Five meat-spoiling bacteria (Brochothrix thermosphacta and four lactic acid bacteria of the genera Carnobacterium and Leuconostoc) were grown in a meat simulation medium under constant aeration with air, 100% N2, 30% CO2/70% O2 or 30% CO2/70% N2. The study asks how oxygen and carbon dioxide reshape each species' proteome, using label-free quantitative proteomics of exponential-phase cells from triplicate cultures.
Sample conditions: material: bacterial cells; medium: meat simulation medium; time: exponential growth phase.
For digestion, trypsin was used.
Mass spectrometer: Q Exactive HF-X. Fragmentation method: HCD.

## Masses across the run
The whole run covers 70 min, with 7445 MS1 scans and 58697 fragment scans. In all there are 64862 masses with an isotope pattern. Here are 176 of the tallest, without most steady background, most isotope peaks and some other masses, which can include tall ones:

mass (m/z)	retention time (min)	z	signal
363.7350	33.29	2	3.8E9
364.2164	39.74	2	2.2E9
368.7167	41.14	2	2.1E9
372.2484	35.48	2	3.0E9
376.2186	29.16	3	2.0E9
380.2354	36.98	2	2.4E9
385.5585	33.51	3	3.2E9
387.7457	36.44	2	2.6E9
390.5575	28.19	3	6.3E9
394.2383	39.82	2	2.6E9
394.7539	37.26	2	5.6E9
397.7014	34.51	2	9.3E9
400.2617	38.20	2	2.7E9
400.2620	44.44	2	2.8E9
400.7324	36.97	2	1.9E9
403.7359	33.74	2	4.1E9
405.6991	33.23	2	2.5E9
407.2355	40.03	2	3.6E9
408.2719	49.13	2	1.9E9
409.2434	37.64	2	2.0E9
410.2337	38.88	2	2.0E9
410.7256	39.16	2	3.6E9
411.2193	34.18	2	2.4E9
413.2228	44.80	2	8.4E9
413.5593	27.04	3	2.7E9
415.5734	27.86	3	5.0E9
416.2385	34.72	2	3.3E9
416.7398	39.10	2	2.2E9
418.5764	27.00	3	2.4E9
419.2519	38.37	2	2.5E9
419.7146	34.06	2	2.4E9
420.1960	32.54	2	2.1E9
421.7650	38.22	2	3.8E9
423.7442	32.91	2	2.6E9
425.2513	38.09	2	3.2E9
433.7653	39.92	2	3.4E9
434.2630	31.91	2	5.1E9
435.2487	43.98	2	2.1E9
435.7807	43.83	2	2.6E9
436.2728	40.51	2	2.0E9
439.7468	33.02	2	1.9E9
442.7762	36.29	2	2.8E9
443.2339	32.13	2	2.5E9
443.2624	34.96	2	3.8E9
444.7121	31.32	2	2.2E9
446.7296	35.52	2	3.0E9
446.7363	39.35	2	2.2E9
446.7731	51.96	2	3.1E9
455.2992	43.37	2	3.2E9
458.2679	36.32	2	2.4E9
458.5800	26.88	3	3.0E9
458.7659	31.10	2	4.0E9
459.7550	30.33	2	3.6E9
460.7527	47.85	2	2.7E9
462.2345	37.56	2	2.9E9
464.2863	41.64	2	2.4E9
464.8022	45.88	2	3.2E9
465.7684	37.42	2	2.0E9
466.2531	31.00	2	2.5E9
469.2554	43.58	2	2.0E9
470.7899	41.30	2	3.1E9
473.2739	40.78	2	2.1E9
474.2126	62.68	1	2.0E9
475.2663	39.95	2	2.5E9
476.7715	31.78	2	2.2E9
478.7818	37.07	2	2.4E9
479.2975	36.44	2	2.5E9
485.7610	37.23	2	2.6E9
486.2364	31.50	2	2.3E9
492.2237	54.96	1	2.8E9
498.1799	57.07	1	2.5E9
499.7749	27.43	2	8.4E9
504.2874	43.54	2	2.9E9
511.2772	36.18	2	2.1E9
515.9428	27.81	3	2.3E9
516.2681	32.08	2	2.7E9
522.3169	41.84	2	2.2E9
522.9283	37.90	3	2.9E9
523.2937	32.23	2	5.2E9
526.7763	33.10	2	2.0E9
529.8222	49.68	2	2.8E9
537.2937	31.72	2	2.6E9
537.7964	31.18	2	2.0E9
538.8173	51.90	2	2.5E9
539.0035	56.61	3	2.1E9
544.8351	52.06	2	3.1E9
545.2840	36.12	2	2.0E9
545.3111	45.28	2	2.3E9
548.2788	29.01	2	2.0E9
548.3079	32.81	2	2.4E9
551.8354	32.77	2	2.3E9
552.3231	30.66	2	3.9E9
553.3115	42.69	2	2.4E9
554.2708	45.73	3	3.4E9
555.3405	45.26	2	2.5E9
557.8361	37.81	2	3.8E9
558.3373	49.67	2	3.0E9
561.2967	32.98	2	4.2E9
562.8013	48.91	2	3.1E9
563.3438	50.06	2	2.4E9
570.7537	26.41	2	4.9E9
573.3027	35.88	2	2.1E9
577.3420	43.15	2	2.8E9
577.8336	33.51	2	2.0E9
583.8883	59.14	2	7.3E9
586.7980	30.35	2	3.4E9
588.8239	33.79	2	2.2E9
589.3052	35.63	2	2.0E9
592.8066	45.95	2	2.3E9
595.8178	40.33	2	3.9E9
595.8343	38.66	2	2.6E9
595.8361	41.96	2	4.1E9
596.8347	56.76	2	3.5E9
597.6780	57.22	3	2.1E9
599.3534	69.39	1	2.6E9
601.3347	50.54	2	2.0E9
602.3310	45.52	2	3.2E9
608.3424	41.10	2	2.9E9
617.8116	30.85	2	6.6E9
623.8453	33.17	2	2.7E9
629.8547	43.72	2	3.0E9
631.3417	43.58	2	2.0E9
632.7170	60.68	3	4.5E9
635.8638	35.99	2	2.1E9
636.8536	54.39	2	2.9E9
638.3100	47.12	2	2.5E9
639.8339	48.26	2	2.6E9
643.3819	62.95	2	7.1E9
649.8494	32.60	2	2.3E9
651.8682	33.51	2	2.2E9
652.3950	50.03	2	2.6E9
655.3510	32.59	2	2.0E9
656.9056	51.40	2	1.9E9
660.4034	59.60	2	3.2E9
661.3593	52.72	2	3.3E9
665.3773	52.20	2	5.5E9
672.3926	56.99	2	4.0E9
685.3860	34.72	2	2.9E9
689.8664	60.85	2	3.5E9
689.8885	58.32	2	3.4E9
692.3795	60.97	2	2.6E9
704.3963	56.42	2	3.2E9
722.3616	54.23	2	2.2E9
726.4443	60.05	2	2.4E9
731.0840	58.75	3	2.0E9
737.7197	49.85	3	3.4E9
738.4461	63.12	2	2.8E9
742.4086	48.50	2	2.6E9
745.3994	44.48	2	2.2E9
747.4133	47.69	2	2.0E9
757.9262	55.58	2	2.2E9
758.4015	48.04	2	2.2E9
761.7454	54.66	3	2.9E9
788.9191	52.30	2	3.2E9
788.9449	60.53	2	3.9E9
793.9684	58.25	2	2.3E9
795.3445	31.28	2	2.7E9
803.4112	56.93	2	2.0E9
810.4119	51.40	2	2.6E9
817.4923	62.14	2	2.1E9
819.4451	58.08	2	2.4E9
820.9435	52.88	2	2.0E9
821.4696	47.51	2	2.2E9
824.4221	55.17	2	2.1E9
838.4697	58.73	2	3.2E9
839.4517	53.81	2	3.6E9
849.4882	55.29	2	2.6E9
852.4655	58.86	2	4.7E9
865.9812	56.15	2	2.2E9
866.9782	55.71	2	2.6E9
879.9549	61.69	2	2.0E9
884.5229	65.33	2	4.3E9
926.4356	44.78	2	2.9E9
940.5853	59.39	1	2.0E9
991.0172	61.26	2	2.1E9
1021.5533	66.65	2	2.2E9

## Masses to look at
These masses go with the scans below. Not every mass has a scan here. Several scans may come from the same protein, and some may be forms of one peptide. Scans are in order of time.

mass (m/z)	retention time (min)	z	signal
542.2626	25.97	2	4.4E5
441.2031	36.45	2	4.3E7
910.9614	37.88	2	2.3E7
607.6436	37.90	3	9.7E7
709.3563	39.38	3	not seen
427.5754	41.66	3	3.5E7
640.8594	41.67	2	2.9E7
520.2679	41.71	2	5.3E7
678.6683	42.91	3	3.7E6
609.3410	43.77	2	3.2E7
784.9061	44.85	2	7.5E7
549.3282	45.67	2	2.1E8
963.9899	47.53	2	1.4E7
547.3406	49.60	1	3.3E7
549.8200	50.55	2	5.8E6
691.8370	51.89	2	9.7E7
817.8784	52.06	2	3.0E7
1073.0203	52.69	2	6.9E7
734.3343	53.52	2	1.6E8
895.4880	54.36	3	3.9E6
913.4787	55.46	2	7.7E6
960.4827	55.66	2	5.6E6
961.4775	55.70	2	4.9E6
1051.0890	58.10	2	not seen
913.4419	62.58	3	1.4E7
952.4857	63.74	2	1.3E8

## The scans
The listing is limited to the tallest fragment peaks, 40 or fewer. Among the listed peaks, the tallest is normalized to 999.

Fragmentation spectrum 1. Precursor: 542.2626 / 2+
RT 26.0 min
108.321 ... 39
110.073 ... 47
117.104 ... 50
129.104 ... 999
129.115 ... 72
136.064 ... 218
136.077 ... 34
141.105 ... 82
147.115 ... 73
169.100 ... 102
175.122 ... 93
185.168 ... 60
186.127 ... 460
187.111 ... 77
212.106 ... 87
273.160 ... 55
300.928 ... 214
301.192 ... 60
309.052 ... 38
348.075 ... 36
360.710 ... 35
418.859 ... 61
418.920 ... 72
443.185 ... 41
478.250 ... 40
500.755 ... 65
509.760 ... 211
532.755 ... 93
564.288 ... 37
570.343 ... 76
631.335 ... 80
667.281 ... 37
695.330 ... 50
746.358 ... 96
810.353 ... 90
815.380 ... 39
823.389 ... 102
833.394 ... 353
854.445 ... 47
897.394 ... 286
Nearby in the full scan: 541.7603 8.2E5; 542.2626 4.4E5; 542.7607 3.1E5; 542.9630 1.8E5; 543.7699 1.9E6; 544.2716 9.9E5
Peptide candidates:
1. GKSDMEIM[+15.9949]R with an M+1 precursor [highly likely]
2. GKSDM[+15.9949]EIMR with an M+1 precursor [less likely]
Source protein: Glutamate dehydrogenase (gdhA, A0A1D2LUZ6)
Ions assigned under the best match:
mz,ion
129.115,imm R
169.100,b2-17
175.122,y1
186.127,b2
273.160,b3
509.760,parent-64^2
532.755,parent-18^2
564.288,y4
631.335,y5-64
695.330,y5
746.358,y6-64
810.353,y6
833.394,y7-64
897.394,y7

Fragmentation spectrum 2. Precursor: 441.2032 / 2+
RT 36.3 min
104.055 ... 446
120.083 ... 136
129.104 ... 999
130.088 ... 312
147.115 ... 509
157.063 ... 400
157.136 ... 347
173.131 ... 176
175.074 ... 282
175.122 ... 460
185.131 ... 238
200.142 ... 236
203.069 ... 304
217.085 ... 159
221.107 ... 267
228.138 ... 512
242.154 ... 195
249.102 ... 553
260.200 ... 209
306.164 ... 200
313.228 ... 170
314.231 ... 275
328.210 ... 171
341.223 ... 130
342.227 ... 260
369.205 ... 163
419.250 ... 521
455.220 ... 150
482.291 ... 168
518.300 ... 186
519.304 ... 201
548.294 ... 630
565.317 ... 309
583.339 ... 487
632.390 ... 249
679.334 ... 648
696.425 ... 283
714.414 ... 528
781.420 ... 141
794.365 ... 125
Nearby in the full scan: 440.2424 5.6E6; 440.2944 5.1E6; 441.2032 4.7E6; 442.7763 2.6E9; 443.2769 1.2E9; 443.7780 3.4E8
Peptide candidates:
1. SDMEIMR [almost certain]
Source protein: Glutamate dehydrogenase (gdhA, A0A1D2LUZ6)
Ions assigned:
mz,ion
104.055,imm M
175.074,a2
175.122,y1
203.069,b2
306.164,y2
419.250,y3
548.294,y4
679.334,y5
794.365,y6
Likely co-fragmented peptide: ALITIGHR/2 at m/z 440.78, with b2 185.131, y3 369.205, y4 482.291, y5 583.339, y6 696.425

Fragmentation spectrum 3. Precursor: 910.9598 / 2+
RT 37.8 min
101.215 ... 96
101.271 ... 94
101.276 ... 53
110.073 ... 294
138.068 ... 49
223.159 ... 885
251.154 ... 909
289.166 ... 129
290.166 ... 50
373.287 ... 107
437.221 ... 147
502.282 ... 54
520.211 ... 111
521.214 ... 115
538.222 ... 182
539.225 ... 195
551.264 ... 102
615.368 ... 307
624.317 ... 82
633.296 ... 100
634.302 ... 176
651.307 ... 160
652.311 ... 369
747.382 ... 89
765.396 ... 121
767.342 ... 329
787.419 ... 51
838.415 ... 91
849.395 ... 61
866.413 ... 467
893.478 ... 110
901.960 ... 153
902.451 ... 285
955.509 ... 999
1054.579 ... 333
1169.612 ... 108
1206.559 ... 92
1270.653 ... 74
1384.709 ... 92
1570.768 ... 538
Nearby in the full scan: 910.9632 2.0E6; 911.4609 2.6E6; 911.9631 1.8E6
Peptide candidates:
1. HIGENTDVPAGDINVGGR [almost certain]
Source protein: Glutamate dehydrogenase (gdhA, A0A1D2LUZ6)
Ions assigned:
mz,ion
110.073,imm H
223.159,a2
251.154,b2
289.166,y3
290.166,b3-18
437.221,b4
502.282,y5
551.264,b5
615.368,y6
624.317,a6
634.302,b6-18
652.311,b6
767.342,b7
787.419,y8
838.415,a8
849.395,b8-17
866.413,b8
901.960,parent-18^2
902.451,parent-17^2
955.509,y10
1054.579,y11
1169.612,y12
1206.559,b12
1270.653,y13
1384.709,y14
1570.768,y16

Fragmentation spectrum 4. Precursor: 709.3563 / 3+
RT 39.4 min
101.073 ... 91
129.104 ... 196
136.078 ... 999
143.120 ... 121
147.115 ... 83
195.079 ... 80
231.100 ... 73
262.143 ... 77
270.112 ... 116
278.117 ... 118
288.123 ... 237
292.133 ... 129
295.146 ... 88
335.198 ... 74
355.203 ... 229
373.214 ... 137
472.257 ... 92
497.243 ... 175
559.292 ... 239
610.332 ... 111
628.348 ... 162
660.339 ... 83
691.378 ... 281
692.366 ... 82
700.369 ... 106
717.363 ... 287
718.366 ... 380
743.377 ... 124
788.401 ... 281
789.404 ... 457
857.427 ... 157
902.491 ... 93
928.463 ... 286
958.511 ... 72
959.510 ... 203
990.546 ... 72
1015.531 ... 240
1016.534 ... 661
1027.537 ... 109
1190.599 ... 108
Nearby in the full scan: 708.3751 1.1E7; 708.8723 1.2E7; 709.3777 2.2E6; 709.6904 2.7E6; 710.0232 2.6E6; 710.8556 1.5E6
Peptide candidates:
1. EKFGKDMFDVYHEPINR with an M+1 precursor [about even]
Source protein: Heme chaperone HemW (hemN, A0A1D2LDX4), if the peptide is right
Ions assigned:
mz,ion
136.078,imm Y
610.332,y5-18
628.348,y5
928.463,y7
1027.537,y8

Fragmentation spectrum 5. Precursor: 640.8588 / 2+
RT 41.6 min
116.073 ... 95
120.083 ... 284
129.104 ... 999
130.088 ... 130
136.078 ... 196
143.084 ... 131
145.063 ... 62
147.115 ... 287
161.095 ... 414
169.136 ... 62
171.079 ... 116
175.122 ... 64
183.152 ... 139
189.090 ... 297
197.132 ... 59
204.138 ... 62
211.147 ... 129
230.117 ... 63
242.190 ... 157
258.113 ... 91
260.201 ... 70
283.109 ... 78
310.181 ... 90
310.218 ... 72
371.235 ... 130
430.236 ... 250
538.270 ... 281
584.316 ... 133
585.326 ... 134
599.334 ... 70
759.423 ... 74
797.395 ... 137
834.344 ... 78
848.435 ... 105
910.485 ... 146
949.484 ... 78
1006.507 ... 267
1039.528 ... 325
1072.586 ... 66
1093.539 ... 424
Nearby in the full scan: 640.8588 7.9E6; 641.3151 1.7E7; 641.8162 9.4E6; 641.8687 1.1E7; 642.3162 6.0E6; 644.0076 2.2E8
Peptide candidates:
1. LKEIMQDIYK [almost certain]
Source protein: Glutamate dehydrogenase (gdhA, A0A1D2LUZ6)
Ions assigned:
mz,ion
129.104,y1-18
130.088,y1-17
136.078,imm Y
147.115,y1
242.190,b2
310.181,y2
371.235,b3
584.316,y9^2
797.395,y6
910.485,y7
1039.528,y8

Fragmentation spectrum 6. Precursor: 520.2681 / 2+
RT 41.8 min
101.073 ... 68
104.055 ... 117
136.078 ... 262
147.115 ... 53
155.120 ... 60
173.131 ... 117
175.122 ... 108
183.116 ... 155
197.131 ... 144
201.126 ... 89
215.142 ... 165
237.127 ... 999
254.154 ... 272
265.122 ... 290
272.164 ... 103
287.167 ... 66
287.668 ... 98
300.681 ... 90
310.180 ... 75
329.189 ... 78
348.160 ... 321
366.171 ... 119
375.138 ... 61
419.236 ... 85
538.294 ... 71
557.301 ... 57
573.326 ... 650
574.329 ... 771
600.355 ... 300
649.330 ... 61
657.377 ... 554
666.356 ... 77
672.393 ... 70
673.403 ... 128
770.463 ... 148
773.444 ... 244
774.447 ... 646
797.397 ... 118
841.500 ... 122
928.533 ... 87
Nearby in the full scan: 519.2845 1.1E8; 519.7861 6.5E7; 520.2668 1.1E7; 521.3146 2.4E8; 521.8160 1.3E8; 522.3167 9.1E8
Compared with scan 5, the neutral mass is about 241.18 Da lighter. Recurring here: scan 5's y1, y2 and y6.
Peptide candidates:
1. EIMQDIYK [highly likely]
Source protein: Glutamate dehydrogenase (gdhA, A0A1D2LUZ6)
Ions assigned:
mz,ion
101.073,imm Q
104.055,imm M
136.078,imm Y
147.115,y1
215.142,a2
310.180,y2
538.294,y4
649.330,y5-17
666.356,y5
797.397,y6
Likely co-fragmented peptide: TYTVPMVAR/2 at m/z 519.28, with y1 175.122, b2 265.122, b3 366.171, y5 573.326, y6 672.393, y7 773.444

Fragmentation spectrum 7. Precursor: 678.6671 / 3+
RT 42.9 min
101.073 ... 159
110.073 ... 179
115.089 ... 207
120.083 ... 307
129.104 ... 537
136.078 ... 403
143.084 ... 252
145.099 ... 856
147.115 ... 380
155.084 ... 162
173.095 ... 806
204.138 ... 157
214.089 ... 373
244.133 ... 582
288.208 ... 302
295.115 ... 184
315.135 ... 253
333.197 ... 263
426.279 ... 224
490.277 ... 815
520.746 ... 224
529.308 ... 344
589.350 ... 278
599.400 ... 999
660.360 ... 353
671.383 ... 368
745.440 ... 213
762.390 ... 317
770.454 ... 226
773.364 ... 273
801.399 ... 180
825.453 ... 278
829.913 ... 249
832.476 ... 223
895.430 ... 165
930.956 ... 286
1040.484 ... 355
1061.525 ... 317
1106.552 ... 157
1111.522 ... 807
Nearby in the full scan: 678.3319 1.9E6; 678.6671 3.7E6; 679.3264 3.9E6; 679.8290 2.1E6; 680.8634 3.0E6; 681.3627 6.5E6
Peptide candidates:
1. TAAMISSQHAAYGPWDAAGK with an M+1 precursor [highly likely]
Source protein: DUF871 domain-containing protein (CNY62_04550, A0A1D2LY42)
Ions assigned:
mz,ion
101.073,imm Q
110.073,imm H
129.104,y1-18
136.078,imm Y
145.099,a2
147.115,y1
155.084,b2-18
173.095,b2
204.138,y2
244.133,b3
315.135,int(DAAG)
773.364,y15^2
801.399,y8
829.913,y16^2
895.430,y17^2
930.956,y18^2
1106.552,y11

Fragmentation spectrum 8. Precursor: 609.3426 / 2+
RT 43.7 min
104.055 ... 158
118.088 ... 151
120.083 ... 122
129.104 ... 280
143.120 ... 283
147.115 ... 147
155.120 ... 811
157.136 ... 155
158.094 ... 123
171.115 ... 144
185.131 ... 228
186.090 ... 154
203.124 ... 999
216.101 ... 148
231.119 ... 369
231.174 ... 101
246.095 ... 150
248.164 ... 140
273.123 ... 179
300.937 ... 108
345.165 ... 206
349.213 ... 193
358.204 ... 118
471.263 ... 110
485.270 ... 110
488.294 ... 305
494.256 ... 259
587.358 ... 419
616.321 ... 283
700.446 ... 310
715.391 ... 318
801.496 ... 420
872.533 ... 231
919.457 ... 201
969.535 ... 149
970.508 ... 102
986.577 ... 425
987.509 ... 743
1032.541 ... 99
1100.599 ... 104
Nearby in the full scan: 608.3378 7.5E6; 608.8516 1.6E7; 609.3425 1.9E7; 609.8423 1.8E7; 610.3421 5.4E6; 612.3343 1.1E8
Peptide candidates:
1. KVADAMVSQGIV [almost certain]
Source protein: Glutamate dehydrogenase (gdhA, A0A1D2LUZ6)
Ions assigned:
mz,ion
104.055,imm M
118.088,y1
231.174,y2
273.123,int(SQG)
358.204,b7^2
494.256,b10^2
616.321,b6
715.391,b7
987.509,b10
1100.599,b11
Likely co-fragmented peptide: VMNATLVNNLK/2 at m/z 608.85, with y1 147.115, b2 231.119, b3 345.165, y4 488.294, y5 587.358, y6 700.446, y7 801.496, y8 872.533, y9 986.577

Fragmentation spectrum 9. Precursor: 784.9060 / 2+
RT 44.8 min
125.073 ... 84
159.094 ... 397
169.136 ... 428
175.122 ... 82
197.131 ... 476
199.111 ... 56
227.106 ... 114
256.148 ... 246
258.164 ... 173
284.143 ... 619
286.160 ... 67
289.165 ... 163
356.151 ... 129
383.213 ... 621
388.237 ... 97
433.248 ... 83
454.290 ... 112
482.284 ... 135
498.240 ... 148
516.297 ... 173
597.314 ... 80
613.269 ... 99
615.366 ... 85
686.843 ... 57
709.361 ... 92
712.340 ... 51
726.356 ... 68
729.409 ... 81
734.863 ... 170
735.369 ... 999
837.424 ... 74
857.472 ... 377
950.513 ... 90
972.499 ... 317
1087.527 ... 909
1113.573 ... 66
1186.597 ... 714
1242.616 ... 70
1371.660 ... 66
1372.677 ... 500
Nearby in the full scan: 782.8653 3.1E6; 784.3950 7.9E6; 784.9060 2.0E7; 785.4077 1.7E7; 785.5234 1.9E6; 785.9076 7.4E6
Peptide candidates:
1. VPWVDDAGNVQVNR [almost certain]
Source protein: Glutamate dehydrogenase (gdhA, A0A1D2LUZ6)
Ions assigned:
mz,ion
159.094,imm W
169.136,a2
175.122,y1
197.131,b2
256.148,int(PW-28)
258.164,int(WV-28)
284.143,int(PW)
286.160,int(WV)
289.165,y2
383.213,b3
388.237,y3
454.290,a4
482.284,b4
498.240,int(PWVD)
516.297,y4
597.314,b5
613.269,int(PWVDD)
615.366,y5
686.843,y12^2
712.340,b6
729.409,y6
735.369,y13^2
857.472,y8
972.499,y9
1087.527,y10
1186.597,y11
1372.677,y12
Likely co-fragmented peptide: VPEEYLQFEGQTK/2 at m/z 784.40, with y4 433.248, y6 709.361, y7 837.424, y8 950.513, y9 1113.573, y10 1242.616, y11 1371.660

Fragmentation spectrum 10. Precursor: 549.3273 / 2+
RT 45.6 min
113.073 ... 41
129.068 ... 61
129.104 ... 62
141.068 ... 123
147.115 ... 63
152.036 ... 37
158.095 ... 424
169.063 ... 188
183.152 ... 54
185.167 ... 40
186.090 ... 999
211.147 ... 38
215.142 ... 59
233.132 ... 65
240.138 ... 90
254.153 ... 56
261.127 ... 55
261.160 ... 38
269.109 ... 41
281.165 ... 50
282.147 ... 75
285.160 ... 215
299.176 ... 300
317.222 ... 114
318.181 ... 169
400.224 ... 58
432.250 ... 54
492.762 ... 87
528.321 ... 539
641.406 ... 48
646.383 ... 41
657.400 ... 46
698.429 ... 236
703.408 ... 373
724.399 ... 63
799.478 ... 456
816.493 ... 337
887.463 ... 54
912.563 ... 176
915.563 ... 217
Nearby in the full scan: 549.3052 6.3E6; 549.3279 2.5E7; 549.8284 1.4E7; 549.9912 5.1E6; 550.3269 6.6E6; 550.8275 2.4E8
Peptide candidates:
1. NALTGLPIGGGK [almost certain]
Source protein: Glutamate dehydrogenase (gdhA, A0A1D2LUZ6)
Ions assigned:
mz,ion
129.104,y1-18
147.115,y1
158.095,a2
169.063,b2-17
183.152,int(LP-28)
186.090,b2
211.147,int(LP)
215.142,int(LT)
261.160,y3
281.165,b3-18
282.147,b3-17
285.160,int(IGGG)
299.176,b3
318.181,y4
400.224,b4
528.321,y6
641.406,y7
698.429,y8
799.478,y9
912.563,y10

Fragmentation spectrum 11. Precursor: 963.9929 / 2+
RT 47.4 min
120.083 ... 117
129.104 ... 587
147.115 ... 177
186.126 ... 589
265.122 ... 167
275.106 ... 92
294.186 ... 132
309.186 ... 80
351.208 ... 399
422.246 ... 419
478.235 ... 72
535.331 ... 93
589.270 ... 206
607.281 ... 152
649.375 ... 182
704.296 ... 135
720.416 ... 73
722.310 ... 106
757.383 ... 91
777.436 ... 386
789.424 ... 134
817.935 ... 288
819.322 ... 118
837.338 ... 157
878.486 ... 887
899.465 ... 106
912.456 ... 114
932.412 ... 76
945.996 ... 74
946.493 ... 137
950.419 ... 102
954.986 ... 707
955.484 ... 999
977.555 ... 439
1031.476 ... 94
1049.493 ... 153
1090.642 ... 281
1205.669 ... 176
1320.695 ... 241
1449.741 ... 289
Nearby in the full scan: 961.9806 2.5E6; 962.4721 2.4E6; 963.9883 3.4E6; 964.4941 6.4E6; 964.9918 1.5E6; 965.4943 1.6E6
Peptide candidates:
1. EYGKEDDLVTGANIAGFK [almost certain]
Source protein: Glutamate dehydrogenase (gdhA, A0A1D2LUZ6)
Ions assigned:
mz,ion
120.083,imm F
129.104,y1-18
147.115,y1
186.126,int(GK)
265.122,a2
275.106,b2-18
294.186,y2
351.208,y3
422.246,y4
478.235,b4
535.331,y5
589.270,b5-18
607.281,b5
649.375,y6
704.296,b6-18
720.416,y7
722.310,b6
777.436,y8
789.424,y15^2
817.935,y16^2
819.322,b7-18
837.338,b7
878.486,y9
899.465,y17^2
932.412,b8-18
950.419,b8
954.986,parent-18^2
955.484,parent-17^2
977.555,y10
1031.476,b9-18
1049.493,b9
1090.642,y11
1205.669,y12
1320.695,y13
1449.741,y14

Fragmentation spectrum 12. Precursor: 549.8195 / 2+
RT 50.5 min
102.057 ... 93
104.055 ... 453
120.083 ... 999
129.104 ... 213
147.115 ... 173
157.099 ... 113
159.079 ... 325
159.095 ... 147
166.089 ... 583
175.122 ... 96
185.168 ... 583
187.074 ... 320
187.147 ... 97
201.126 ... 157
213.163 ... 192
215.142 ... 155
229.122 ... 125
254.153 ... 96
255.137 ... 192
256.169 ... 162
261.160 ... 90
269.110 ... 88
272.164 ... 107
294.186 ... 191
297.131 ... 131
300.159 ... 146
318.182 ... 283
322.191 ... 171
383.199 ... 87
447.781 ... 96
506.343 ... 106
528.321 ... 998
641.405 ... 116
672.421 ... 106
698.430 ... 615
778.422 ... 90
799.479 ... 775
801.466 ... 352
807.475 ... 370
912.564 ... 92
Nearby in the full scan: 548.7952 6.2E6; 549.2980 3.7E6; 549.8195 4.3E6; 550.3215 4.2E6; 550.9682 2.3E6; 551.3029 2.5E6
Against scan 10, the neutral mass is about 0.98 Da heavier. The peaks in common include scan 10's y1, y3, y4, y6, y7, y8, y9 and y10. Moved by the same mass: scan 10's b2 to 187.074, b3 to 300.159.
Peptide candidates:
1. N[+0.9840]ALTGLPIGGGK [almost certain]
Source protein: Glutamate dehydrogenase (gdhA, A0A1D2LUZ6)
Ions assigned:
mz,ion
129.104,y1-18
147.115,y1
159.079,a2
187.074,b2
187.147,int(LT-28)
215.142,int(LT)
261.160,y3
272.164,a3
300.159,b3
318.182,y4
383.199,b4-18
447.781,y10-18^2
528.321,y6
641.405,y7
698.430,y8
799.479,y9
912.564,y10

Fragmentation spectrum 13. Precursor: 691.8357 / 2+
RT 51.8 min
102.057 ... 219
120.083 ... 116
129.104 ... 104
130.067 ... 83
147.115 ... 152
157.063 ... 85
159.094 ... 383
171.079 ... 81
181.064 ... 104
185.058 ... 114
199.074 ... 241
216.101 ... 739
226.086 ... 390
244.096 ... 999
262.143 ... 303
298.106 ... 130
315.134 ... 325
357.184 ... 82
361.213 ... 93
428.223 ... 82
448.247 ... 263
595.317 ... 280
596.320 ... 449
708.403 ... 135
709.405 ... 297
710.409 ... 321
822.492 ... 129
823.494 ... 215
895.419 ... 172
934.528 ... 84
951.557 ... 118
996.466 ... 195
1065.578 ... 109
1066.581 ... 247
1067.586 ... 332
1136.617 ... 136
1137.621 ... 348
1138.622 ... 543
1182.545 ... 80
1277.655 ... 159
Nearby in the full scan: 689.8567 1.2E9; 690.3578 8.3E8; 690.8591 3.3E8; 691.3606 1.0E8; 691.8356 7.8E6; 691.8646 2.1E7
Peptide candidates:
1. LSWTFEEVDEK [highly likely]
Source protein: Glutamate dehydrogenase (gdhA, A0A1D2LUZ6)
Ions assigned:
mz,ion
120.083,imm F
147.115,y1
159.094,imm W
895.419,y7
996.466,y8
1182.545,y9

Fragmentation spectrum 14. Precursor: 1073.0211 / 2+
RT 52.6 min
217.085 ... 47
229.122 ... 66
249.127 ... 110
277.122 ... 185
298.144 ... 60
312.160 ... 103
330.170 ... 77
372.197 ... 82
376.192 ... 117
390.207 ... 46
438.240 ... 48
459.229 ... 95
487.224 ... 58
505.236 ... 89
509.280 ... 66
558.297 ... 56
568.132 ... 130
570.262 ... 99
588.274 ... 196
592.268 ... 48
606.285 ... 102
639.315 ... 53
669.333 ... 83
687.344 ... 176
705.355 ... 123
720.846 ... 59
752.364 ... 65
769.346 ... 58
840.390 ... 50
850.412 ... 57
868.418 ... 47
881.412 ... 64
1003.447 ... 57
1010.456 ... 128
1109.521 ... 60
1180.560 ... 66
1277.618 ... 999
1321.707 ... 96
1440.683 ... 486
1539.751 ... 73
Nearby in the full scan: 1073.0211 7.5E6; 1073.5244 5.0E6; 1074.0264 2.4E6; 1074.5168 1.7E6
Peptide candidates:
1. EFLDTVYPAVEENEAYQK [almost certain]
Source protein: Glutamate dehydrogenase (gdhA, A0A1D2LUZ6)
Ions assigned:
mz,ion
217.085,int(DT)
229.122,int(LD)
249.127,a2
277.122,b2
312.160,int(LDT-18)
330.170,int(LDT)
372.197,b3-18
376.192,int(FLD)
390.207,b3
438.240,y3
487.224,b4-18
505.236,b4
509.280,y4
588.274,b5-18
606.285,b5
639.315,y11^2
687.344,b6-18
705.355,b6
720.846,y12^2
752.364,y6
850.412,b7-18
868.418,b7
881.412,y7
1010.456,y8
1109.521,y9
1180.560,y10
1277.618,y11
1440.683,y12
1539.751,y13

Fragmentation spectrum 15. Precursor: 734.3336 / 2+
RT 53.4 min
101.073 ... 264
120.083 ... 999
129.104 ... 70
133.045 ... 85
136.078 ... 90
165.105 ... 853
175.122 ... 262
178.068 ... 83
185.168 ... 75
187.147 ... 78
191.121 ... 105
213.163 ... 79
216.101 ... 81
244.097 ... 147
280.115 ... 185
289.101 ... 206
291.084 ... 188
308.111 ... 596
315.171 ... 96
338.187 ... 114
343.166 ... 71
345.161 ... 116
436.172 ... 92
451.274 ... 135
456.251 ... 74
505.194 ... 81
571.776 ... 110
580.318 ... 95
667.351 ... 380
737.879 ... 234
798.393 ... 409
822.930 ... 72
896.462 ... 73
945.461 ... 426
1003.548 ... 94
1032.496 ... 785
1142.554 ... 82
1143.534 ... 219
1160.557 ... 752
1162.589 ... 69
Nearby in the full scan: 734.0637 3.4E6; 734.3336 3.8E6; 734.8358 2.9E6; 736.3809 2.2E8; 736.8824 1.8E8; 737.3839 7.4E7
Peptide candidates:
1. FC[+57.0215]QSFMSELYR [almost certain]
Source protein: Glutamate dehydrogenase (gdhA, A0A1D2LUZ6)
Ions assigned:
mz,ion
101.073,imm Q
120.083,imm F
133.045,imm C(cam)
136.078,imm Y
175.122,y1
216.101,int(QS)
280.115,a2
289.101,int(C[+57.0215]Q)
308.111,b2
338.187,y2
436.172,b3
451.274,y3
505.194,b4-18
571.776,y9-18^2
580.318,y4
667.351,y5
798.393,y6
945.461,y7
1032.496,y8
1142.554,y9-18
1143.534,y9-17
1160.557,y9

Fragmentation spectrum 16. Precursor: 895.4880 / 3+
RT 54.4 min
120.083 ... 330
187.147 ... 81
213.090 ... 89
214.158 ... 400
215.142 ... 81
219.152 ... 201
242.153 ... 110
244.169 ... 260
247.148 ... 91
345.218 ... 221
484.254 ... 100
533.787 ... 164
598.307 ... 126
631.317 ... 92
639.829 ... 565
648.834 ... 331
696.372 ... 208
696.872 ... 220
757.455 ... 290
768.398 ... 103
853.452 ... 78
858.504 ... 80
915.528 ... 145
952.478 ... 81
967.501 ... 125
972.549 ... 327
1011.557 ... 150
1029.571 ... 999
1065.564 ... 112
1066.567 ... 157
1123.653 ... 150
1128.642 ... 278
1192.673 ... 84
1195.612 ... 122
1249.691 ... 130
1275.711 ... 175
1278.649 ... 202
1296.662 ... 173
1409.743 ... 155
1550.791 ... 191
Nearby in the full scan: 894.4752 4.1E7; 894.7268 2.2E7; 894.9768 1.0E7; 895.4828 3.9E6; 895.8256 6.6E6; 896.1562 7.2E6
Peptide candidates:
1. LEERPVENVETIFVGGGTPTTLTPK [almost certain]
Source protein: Heme chaperone HemW (hemN, A0A1D2LDX4)
Ions assigned:
mz,ion
120.083,imm F
215.142,a2
219.152,int(FV-28)
244.169,y2
247.148,int(FV)
345.218,y3
484.254,b8^2
533.787,b9^2
598.307,b10^2
639.829,b11-18^2
648.834,b11^2
696.372,b12-18^2
696.872,b12-18^2 isotope
757.455,y7
853.452,b7
858.504,y8
915.528,y9
967.501,b8
972.549,y10
1011.557,y11-18
1029.571,y11
1066.567,b9
1128.642,y12
1195.612,b10
1275.711,y13
1278.649,b11-18
1296.662,b11
1409.743,b12

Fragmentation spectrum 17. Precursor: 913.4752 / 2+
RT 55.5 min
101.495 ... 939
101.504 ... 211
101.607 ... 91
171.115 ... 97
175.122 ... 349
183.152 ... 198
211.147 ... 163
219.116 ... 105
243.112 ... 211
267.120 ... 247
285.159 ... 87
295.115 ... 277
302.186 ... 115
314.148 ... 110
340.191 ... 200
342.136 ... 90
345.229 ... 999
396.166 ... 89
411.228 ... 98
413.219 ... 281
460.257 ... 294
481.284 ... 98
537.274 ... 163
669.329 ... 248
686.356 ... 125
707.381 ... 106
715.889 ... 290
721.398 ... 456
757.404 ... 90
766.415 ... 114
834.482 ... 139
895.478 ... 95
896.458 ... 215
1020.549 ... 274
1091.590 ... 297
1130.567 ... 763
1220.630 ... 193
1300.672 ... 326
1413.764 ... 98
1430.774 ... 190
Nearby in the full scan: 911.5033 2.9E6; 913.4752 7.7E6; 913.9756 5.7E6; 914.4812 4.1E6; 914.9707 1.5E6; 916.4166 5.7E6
Peptide candidates:
1. YMTPLEAGELPTFQTK [highly likely]
Source protein: Heme chaperone HemW (hemN, A0A1D2LDX4)
Ions assigned:
mz,ion
267.120,a2
295.115,b2
340.191,int(PLE)
396.166,b3
411.228,int(PLEA)
707.381,y13-17^2
715.889,y13^2
721.398,y6
757.404,y14-18^2
766.415,y14^2
834.482,y7
1020.549,y9
1091.590,y10
1220.630,y11
1430.774,y13
Likely co-fragmented peptide: VANQIGIPYYAVNFEK/2 at m/z 913.49, with b2 171.115, b3 285.159, b4 413.219, y4 537.274, y9 1130.567, y11 1300.672, y12 1413.764

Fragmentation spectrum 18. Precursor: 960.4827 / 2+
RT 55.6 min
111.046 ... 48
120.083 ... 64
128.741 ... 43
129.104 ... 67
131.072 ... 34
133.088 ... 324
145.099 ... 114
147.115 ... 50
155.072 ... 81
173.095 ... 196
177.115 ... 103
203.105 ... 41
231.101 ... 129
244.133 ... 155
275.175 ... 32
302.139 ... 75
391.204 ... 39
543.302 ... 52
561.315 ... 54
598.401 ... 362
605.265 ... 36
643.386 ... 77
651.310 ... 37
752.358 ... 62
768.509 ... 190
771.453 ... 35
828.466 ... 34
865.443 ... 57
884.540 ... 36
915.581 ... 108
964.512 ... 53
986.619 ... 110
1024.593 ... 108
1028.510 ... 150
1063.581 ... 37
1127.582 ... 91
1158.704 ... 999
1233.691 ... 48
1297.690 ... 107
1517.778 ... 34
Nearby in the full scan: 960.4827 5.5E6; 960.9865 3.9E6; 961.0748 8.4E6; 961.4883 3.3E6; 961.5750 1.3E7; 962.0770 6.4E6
Peptide candidates:
1. TEATGYGLVYLTDEM[+15.9949]LK [almost certain]
Source protein: Glutamate dehydrogenase (gdhA, A0A1D2LUZ6)
Ions assigned:
mz,ion
129.104,y1-18
147.115,y1
203.105,a2
231.101,b2
302.139,b3
605.265,b6-18
651.310,y5
752.358,y6
865.443,y7
964.512,y8-64
1028.510,y8
1063.581,y9-64
1127.582,y9
1233.691,y11-64
1297.690,y11
1517.778,y13

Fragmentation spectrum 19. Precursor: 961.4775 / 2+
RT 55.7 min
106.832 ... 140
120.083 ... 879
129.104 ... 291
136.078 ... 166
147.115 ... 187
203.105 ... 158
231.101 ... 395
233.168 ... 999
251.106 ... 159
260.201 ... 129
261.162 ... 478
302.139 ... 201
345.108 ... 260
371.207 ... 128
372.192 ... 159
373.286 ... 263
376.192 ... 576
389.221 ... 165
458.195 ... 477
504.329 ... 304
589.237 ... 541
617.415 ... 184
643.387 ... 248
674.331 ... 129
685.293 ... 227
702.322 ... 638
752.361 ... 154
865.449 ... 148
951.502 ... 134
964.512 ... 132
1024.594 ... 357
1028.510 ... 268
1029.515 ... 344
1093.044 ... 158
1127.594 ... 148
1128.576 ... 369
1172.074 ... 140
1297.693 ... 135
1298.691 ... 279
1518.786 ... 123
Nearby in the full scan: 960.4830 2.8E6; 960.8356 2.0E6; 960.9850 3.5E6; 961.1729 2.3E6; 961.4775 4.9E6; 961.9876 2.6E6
Peptide candidates:
1. TEATGYGLVYLTDEM[+15.9949]LK with an M+2 precursor [highly likely]
Source protein: Glutamate dehydrogenase (gdhA, A0A1D2LUZ6)
Ions assigned:
mz,ion
129.104,y1-18
136.078,imm Y
147.115,y1
203.105,a2
231.101,b2
260.201,y2
302.139,b3
752.361,y6
865.449,y7
964.512,y8-64
1028.510,y8
1029.515,y8 isotope
1297.693,y11
1298.691,y11 isotope

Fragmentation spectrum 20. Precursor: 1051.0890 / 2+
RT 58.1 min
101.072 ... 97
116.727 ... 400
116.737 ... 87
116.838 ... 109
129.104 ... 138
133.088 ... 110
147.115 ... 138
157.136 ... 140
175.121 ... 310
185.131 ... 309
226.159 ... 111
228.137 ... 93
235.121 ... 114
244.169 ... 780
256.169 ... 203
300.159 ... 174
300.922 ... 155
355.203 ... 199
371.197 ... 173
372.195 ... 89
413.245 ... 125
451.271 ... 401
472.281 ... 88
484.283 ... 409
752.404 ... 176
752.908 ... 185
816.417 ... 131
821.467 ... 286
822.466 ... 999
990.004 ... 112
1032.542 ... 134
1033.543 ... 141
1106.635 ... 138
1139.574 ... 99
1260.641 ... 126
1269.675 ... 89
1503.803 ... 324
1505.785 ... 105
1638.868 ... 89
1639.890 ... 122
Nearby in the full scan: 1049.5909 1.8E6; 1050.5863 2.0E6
Peptide candidates:
1. ALALDLPHYSAYSLIVEPK with an M+1 precursor [highly likely]
Source protein: Heme chaperone HemW (hemN, A0A1D2LDX4)
Ions assigned:
mz,ion
129.104,y1-18
147.115,y1
157.136,a2
185.131,b2
226.159,y2-18
244.169,y2
256.169,b3
300.159,int(ALD)
355.203,y3-18
413.245,int(LALD)
472.281,y4
484.283,b5
752.404,y13^2
752.908,y13^2 isotope
1503.803,y13

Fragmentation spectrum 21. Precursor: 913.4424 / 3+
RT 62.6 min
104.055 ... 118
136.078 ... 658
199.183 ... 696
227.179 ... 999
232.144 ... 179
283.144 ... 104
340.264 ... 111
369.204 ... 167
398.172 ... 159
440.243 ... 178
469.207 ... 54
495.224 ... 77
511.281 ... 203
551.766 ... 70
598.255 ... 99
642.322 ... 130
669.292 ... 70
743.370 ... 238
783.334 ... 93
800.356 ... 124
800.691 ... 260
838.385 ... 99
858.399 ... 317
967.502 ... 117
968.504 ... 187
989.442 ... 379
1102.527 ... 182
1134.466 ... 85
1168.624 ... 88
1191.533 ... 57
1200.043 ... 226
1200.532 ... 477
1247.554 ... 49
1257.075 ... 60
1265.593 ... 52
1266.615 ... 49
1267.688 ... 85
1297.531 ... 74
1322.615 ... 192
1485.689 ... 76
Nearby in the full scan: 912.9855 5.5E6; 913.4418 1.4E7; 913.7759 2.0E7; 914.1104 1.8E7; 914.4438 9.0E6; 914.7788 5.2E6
Peptide candidates:
1. LILPGQDAEANMYGYLMDTMAAHGR [almost certain]
Source protein: Heme chaperone HemW (hemN, A0A1D2LDX4)
Ions assigned:
mz,ion
104.055,imm M
136.078,imm Y
199.183,a2
227.179,b2
232.144,y2
283.144,int(PGQ)
340.264,b3
369.204,y3
398.172,int(PGQD)
440.243,y4
469.207,int(PGQDA)
495.224,y9^2
511.281,y5
551.766,y10^2
598.255,int(PGQDAE)
642.322,y6
743.370,y7
800.356,y14-17^2
858.399,y8
989.442,y9
1102.527,y10
1265.593,y11
1322.615,y12
1485.689,y13

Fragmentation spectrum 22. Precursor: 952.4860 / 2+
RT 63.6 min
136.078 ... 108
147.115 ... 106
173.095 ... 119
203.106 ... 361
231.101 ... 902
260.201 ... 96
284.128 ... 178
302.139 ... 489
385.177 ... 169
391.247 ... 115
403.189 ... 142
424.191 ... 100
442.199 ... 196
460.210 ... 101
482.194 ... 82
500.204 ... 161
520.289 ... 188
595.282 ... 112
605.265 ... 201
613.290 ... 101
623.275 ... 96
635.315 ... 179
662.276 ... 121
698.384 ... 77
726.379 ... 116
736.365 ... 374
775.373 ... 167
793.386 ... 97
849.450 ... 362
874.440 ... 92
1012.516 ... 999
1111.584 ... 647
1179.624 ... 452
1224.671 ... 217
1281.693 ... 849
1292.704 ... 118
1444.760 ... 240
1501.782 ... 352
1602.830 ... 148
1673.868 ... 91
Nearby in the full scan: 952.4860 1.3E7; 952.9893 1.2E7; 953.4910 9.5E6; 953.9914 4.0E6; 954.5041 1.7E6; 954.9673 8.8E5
Relative to scan 18, this peptide measures about 15.99 Da lighter. The peaks in common include scan 18's b2, b3 and y1. Shifted by that mass: that scan's y5 to 635.315, y6 to 736.365, y7 to 849.450, y8 to 1012.516, y9 to 1111.584.
Peptide candidates:
1. TEATGYGLVYLTDEMLK [almost certain]
Source protein: Glutamate dehydrogenase (gdhA, A0A1D2LUZ6)
Ions assigned:
mz,ion
136.078,imm Y
147.115,y1
173.095,int(AT)
203.106,a2
231.101,b2
260.201,y2
284.128,b3-18
302.139,b3
385.177,b4-18
391.247,y3
403.189,b4
442.199,b5-18
460.210,b5
520.289,y4
595.282,a6
605.265,b6-18
623.275,b6
635.315,y5
736.365,y6
775.373,b8-18
793.386,b8
849.450,y7
874.440,b9-18
1012.516,y8
1111.584,y9
1224.671,y10
1281.693,y11
1444.760,y12
1501.782,y13
1602.830,y14
1673.868,y15

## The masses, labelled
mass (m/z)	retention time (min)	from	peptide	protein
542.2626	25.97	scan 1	GKSDMEIM[+15.9949]R with an M+1 precursor (site uncertain)	gdhA
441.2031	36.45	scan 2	SDMEIMR	gdhA
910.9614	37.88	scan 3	HIGENTDVPAGDINVGGR	gdhA
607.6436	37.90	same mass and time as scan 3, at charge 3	HIGENTDVPAGDINVGGR	gdhA
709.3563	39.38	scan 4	EKFGKDMFDVYHEPINR with an M+1 precursor (uncertain)	hemN, if the peptide is right
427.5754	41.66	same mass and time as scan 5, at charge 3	LKEIMQDIYK	gdhA
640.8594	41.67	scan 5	LKEIMQDIYK	gdhA
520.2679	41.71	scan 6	EIMQDIYK	gdhA
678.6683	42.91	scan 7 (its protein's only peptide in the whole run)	TAAMISSQHAAYGPWDAAGK with an M+1 precursor	DUF871 domain-containing protein (A0A1D2LY42) (rests on one peptide)
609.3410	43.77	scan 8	KVADAMVSQGIV	gdhA
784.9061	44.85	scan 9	VPWVDDAGNVQVNR	gdhA
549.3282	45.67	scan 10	NALTGLPIGGGK	gdhA
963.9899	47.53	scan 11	EYGKEDDLVTGANIAGFK	gdhA
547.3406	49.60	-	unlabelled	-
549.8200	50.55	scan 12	N[+0.9840]ALTGLPIGGGK	gdhA
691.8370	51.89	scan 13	LSWTFEEVDEK	gdhA
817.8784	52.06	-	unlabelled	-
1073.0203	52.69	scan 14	EFLDTVYPAVEENEAYQK	gdhA
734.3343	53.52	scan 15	FC[+57.0215]QSFMSELYR	gdhA
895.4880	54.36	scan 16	LEERPVENVETIFVGGGTPTTLTPK	hemN
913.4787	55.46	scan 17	YMTPLEAGELPTFQTK	hemN
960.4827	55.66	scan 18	TEATGYGLVYLTDEM[+15.9949]LK	gdhA
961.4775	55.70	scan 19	TEATGYGLVYLTDEM[+15.9949]LK with an M+2 precursor	gdhA
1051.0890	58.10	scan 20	ALALDLPHYSAYSLIVEPK with an M+1 precursor	hemN
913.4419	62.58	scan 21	LILPGQDAEANMYGYLMDTMAAHGR	hemN
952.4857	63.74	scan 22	TEATGYGLVYLTDEMLK	gdhA

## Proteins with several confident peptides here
- Scans 1, 2, 3, 5, 6, 8, 9, 10, 11, 12, 13, 14, 15, 18, 19 and 22: 13 peptides of Glutamate dehydrogenase (gdhA, A0A1D2LUZ6). These scans cover residues 33-50, 68-81, 120-131, 140-177, 212-228, 394-414 and 422-451 of its 451 residues.
- Scans 16, 17, 20 and 21: 4 peptides of Heme chaperone HemW (hemN, A0A1D2LDX4). These scans cover residues 45-69, 178-196, 208-232 and 284-299 of its 379 residues. Scan 4 may belong here too.